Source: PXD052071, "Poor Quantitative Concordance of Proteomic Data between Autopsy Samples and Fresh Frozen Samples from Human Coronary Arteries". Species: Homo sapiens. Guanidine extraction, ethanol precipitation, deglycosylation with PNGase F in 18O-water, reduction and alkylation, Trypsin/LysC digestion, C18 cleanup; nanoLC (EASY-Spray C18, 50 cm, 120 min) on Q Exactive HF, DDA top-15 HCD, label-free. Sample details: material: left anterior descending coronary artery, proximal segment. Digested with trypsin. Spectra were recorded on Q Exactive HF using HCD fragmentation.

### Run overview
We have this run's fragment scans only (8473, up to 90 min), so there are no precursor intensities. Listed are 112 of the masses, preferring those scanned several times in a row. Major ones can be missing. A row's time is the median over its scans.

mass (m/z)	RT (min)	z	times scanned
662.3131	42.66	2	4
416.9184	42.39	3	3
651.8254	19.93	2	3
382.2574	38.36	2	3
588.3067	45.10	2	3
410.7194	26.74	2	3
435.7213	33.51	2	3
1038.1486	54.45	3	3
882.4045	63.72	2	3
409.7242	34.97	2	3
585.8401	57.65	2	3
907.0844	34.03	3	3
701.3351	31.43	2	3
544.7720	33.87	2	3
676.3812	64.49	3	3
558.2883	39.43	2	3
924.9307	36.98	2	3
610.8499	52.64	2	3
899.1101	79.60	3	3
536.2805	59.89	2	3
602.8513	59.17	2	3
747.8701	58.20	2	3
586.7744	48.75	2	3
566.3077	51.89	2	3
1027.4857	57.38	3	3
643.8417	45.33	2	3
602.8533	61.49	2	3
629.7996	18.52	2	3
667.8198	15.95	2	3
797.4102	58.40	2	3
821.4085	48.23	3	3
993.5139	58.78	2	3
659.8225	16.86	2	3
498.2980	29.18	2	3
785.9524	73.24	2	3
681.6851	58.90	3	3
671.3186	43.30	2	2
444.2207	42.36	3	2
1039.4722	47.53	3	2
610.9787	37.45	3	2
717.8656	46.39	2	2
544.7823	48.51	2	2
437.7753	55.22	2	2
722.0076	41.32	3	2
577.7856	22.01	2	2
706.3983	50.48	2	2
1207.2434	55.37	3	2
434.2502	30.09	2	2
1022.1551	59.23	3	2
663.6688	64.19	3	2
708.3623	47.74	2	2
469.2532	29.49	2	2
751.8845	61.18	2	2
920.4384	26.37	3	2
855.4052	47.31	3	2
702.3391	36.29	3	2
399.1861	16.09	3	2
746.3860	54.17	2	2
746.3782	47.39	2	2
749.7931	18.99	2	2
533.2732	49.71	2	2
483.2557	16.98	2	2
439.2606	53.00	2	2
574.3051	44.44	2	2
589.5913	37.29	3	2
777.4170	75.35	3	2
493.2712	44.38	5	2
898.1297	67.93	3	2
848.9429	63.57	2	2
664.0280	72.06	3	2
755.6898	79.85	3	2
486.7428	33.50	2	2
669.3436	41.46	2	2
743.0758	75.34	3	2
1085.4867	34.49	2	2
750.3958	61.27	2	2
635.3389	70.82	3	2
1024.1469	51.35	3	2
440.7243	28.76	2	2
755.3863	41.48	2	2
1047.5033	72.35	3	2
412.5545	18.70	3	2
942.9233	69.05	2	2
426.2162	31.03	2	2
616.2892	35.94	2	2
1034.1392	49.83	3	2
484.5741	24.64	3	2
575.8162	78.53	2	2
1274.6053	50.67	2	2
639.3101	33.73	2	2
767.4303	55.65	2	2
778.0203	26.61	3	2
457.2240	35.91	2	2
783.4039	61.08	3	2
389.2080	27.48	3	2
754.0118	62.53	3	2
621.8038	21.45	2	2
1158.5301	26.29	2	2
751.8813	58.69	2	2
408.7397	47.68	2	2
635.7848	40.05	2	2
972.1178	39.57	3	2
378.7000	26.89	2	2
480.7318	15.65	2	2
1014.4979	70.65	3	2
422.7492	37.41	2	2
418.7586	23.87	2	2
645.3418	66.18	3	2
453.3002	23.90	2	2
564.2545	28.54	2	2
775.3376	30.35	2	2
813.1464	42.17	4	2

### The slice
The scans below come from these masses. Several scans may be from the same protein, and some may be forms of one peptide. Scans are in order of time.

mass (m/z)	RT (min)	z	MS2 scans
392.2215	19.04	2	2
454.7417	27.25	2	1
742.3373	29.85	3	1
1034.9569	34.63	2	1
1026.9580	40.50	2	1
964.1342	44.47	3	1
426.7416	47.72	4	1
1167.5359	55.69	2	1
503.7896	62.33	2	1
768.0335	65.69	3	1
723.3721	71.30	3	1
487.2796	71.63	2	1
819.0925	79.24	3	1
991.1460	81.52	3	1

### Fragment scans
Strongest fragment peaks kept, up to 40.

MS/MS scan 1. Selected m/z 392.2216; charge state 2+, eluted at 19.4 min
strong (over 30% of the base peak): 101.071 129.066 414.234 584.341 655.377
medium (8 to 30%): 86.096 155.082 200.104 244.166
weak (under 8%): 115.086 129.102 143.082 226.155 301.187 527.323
Sequence: GAPGVTGPK
Reliability: 90%
Annotation:
244.166 → y2
301.187 → y3
655.377 → y7
129.066 → b2
129.102 → y1-H2O
226.155 → y2-H2O
101.071 → a2
155.082 → internal PG

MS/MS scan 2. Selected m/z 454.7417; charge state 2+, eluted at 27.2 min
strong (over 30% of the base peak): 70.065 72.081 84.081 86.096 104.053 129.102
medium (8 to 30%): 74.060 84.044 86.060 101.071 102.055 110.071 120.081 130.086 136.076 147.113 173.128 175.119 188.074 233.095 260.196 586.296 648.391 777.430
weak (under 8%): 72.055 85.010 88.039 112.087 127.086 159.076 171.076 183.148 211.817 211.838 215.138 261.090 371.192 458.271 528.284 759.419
Sequence: METSTVLK
Reliability: 95%
Annotation:
147.113 → y1
260.196 → y2
648.391 → y6
777.430 → y7
261.090 → b2
129.102 → y1-H2O
130.086 → y1-NH3
759.419 → y7-H2O
233.095 → a2
72.081 → imm(V)
74.060 → imm(T)
84.044 → imm(E-H2O)
84.081 → imm(K-NH3)
86.096 → imm(L/I)
102.055 → imm(E)
104.053 → imm(M)

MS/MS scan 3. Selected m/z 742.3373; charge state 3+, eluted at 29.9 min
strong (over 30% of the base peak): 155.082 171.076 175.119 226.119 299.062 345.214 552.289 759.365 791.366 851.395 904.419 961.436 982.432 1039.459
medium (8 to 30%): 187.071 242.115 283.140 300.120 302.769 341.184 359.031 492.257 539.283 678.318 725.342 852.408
Sequence: RGPP(ox)GAP(ox)GEMGPQGP(ox)P(ox)GEP(ox)GFR
Reliability: 35%
Also possible: other (confidence 65%)
Annotation:
175.119 → y1
492.257 → y4
678.318 → y6
791.366 → y7
904.419 → y8
961.436 → y9
552.289 → b6
851.395 → b9
982.432 → b10
1039.459 → b11
155.082 → internal GP
171.076 → internal P(ox)G
187.071 → internal GE
226.119 → internal PQ
242.115 → internal P(ox)GA
283.140 → internal GPQ
300.120 → internal P(ox)GE

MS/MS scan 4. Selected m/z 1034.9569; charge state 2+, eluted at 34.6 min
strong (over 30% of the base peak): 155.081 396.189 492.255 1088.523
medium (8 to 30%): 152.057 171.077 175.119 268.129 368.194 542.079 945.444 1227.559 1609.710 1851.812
Sequence: GPP(ox)GAP(ox)GEM(ox)GPQGPP(ox)GEP(ox)GFR
Reliability: 30%
Also possible: other (confidence 70%)
Annotation:
175.119 → y1
492.255 → y4
945.444 → y9
155.081 → b2
268.129 → b3
396.189 → b5
368.194 → a5
171.077 → internal P(ox)G

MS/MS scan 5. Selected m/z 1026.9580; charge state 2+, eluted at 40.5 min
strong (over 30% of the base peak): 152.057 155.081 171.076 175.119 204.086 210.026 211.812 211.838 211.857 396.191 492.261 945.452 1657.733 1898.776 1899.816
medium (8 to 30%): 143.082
Sequence: GPP(ox)GAP(ox)GEMGPQGPP(ox)GEP(ox)GFR
Reliability: 25%
Also possible: GPP(ox)GAPGEM(ox)GPQGPP(ox)GEP(ox)GFR (confidence 10%); other (confidence 65%)
Annotation for the leading candidate:
175.119 → y1
492.261 → y4
945.452 → y9
1657.733 → y16
155.081 → b2
396.191 → b5

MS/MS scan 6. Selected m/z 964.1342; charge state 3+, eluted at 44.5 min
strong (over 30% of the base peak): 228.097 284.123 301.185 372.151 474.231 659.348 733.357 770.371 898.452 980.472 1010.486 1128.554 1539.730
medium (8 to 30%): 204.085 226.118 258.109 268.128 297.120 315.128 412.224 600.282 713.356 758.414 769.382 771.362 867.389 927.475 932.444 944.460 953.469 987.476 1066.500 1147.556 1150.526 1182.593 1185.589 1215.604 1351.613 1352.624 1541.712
Sequence: unknown

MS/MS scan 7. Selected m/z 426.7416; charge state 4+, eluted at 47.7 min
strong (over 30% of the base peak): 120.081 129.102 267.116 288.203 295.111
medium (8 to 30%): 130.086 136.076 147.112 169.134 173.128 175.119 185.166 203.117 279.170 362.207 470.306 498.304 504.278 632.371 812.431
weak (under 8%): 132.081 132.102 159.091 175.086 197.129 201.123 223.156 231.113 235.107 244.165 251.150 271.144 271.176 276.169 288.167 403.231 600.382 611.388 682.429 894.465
Sequence: LVREIAQDFKTDLR
Reliability: 99%
Annotation:
175.119 → y1
288.203 → y2
403.231 → y3
504.278 → y4
632.371 → y5
894.465 → y7
498.304 → b4
611.388 → b5
682.429 → b6
271.176 → y2-NH3
185.166 → a2
470.306 → a4
276.169 → internal FK
120.081 → imm(F)

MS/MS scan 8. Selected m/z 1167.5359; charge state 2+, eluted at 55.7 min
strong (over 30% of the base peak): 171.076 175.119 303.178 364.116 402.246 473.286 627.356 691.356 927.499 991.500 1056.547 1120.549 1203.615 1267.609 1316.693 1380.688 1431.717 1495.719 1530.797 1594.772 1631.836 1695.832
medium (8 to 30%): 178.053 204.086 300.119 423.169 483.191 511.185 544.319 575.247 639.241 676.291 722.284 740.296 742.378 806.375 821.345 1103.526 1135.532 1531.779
Sequence: TDM(ox)FQTVDLFEGKDM(ox)AAVQR
Reliability: 99%
Annotation:
175.119 → y1
303.178 → y2
402.246 → y3
473.286 → y4
544.319 → y5
691.356 → y6
806.375 → y7
991.500 → y9
1120.549 → y10
1267.609 → y11
1380.688 → y12
1495.719 → y13
1594.772 → y14
1695.832 → y15
364.116 → b3
511.185 → b4
639.241 → b5
740.296 → b6
627.356 → y6-CH4SO
927.499 → y9-CH4SO
1056.547 → y10-CH4SO
1103.526 → y10-NH3
1203.615 → y11-CH4SO
1316.693 → y12-CH4SO
1431.717 → y13-CH4SO
1530.797 → y14-CH4SO
1631.836 → y15-CH4SO
300.119 → b3-CH4SO
575.247 → b5-CH4SO
676.291 → b6-CH4SO
722.284 → b6-H2O
821.345 → b7-H2O
483.191 → a4
423.169 → internal M(ox)FQ

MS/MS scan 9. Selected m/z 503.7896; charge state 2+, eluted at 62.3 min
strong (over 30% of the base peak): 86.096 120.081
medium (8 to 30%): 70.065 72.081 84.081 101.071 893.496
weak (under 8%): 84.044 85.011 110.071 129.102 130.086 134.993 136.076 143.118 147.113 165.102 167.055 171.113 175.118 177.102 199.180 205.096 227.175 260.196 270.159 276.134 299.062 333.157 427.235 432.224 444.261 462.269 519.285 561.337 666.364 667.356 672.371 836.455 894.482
Sequence: LGFQVW(ox)LK
Reliability: 90%
Annotation:
147.113 → y1
260.196 → y2
462.269 → y3
561.337 → y4
836.455 → y6
893.496 → y7
171.113 → b2
129.102 → y1-H2O
130.086 → y1-NH3
444.261 → y3-H2O
672.371 → y5-NH3
143.118 → a2
177.102 → internal GF-CO
205.096 → internal GF
276.134 → internal FQ
333.157 → internal GFQ
432.224 → internal GFQV
72.081 → imm(V)
84.044 → imm(Q-NH3)
84.081 → imm(K-NH3)
86.096 → imm(L/I)
101.071 → imm(Q)
120.081 → imm(F)

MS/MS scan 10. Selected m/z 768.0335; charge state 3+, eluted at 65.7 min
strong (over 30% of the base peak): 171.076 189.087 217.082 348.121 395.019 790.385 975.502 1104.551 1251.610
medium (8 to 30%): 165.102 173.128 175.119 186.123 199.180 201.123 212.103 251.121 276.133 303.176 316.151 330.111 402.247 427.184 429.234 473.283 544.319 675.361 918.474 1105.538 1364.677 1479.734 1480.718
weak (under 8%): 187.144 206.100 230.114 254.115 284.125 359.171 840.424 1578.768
Relative to scan 8, the neutral mass is about 31.98 Da lighter. The peaks in common include scan 8's y1, y2, y3, y4 and y5.
Sequence: TDMFQTVDLFEGKDMAAVQR
Reliability: 99%
Annotation:
175.119 → y1
303.176 → y2
402.247 → y3
473.283 → y4
544.319 → y5
675.361 → y6
790.385 → y7
918.474 → y8
975.502 → y9
1104.551 → y10
1251.610 → y11
1479.734 → y13
840.424 → y15++
217.082 → b2
348.121 → b3
330.111 → b3-H2O
189.087 → a2
173.128 → internal TV-CO
186.123 → internal GK
201.123 → internal TV
212.103 → internal QT-H2O
230.114 → internal QT
276.133 → internal FQ
316.151 → internal TVD
429.234 → internal TVDL

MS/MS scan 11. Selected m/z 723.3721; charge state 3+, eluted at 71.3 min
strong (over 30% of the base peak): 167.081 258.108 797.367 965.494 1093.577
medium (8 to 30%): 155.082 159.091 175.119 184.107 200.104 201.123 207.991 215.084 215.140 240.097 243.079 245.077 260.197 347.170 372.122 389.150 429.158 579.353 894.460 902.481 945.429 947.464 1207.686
Sequence: QMEQVAQFLKAAEDYGVIK
Reliability: 90%
Annotation:
260.197 → y2
579.353 → y5
894.460 → y8
965.494 → y9
1093.577 → y10
389.150 → b3
243.079 → b2-NH3
372.122 → b3-NH3
797.367 → b7-H2O
200.104 → internal AQ
240.097 → internal EQ-H2O
245.077 → internal ED
258.108 → internal EQ
347.170 → internal AQF

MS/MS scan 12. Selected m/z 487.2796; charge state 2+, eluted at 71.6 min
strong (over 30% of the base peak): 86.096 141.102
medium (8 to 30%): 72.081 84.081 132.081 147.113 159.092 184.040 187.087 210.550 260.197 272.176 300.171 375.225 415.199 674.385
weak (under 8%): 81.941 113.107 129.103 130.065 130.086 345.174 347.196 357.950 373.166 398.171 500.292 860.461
Sequence: LWWLDLK
Reliability: 99%
Annotation:
147.113 → y1
260.197 → y2
375.225 → y3
674.385 → y5
860.461 → y6
300.171 → b2
129.103 → y1-H2O
130.086 → y1-NH3
272.176 → a2
345.174 → internal WW-CO
373.166 → internal WW
415.199 → internal WLD
84.081 → imm(K-NH3)
86.096 → imm(L/I)
159.092 → imm(W)

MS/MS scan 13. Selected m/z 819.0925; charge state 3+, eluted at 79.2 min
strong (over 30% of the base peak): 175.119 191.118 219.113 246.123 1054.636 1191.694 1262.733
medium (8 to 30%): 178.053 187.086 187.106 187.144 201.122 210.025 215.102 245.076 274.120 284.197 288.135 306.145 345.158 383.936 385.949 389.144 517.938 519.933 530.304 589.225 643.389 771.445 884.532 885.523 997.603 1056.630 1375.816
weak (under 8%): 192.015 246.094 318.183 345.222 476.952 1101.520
Sequence: FASWDEMNVLAHGLLQLGQGLR
Reliability: 99%
Annotation:
175.119 → y1
345.222 → y3
530.304 → y5
643.389 → y6
771.445 → y7
884.532 → y8
1054.636 → y10
1191.694 → y11
1262.733 → y12
1375.816 → y13
219.113 → b2
306.145 → b3
288.135 → b3-H2O
191.118 → a2
245.076 → internal DE
246.123 → internal SW-CO
274.120 → internal SW
284.197 → internal VLA
345.158 → internal ASW
389.144 → internal SWD

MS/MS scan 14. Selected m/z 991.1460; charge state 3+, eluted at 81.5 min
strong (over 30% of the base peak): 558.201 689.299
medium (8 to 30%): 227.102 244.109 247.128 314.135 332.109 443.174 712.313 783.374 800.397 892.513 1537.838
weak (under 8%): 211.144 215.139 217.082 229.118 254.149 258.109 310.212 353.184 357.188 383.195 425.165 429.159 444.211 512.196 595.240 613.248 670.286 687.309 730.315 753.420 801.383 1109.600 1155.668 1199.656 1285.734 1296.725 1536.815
Sequence: GWISENIPIVITTEPTDDTTVPESEDL
Reliability: 90%
Annotation:
247.128 → y2
689.299 → y6
244.109 → b2
357.188 → b3
687.309 → b6
800.397 → b7
1109.600 → b10
229.118 → y2-H2O
670.286 → b6-NH3
783.374 → b7-NH3
1536.815 → b14-NH3
211.144 → internal IP
215.139 → internal IT
217.082 → internal SE
227.102 → internal EP
310.212 → internal PIV
314.135 → internal PTD
332.109 → internal TDD
429.159 → internal PTDD
443.174 → internal EPTD
444.211 → internal ISEN
558.201 → internal PESED

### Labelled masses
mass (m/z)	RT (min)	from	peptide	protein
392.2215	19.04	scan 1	GAPGVTGPK	COL4A2
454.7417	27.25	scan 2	METSTVLK	COL12A1
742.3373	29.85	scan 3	RGPP(ox)GAP(ox)GEMGPQGP(ox)P(ox)GEP(ox)GFR (only a guess)	COL4A2, if the peptide is right
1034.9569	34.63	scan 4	GPP(ox)GAP(ox)GEM(ox)GPQGPP(ox)GEP(ox)GFR (only a guess)	COL4A2, if the peptide is right
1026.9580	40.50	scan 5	GPP(ox)GAP(ox)GEMGPQGPP(ox)GEP(ox)GFR (only a guess)	COL4A2, if the peptide is right
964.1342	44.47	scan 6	no label	-
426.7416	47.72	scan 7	LVREIAQDFKTDLR	H3-3A (or a close relative)
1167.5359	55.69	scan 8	TDM(ox)FQTVDLFEGKDM(ox)AAVQR	TAGLN
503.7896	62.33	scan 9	LGFQVW(ox)LK	TAGLN
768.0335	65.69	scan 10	TDMFQTVDLFEGKDMAAVQR	TAGLN
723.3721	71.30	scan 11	QMEQVAQFLKAAEDYGVIK	TAGLN
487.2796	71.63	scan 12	LWWLDLK	HPX
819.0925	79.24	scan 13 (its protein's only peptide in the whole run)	FASWDEMNVLAHGLLQLGQGLR	ANGPTL4 (rests on one peptide)
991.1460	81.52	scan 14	GWISENIPIVITTEPTDDTTVPESEDL	MYOZ2

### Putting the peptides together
- Scans 8, 9, 10 and 11: 3 peptides of Transgelin (TAGLN, Q01995). These scans cover residues 50-57 and 90-128 of its 201 residues.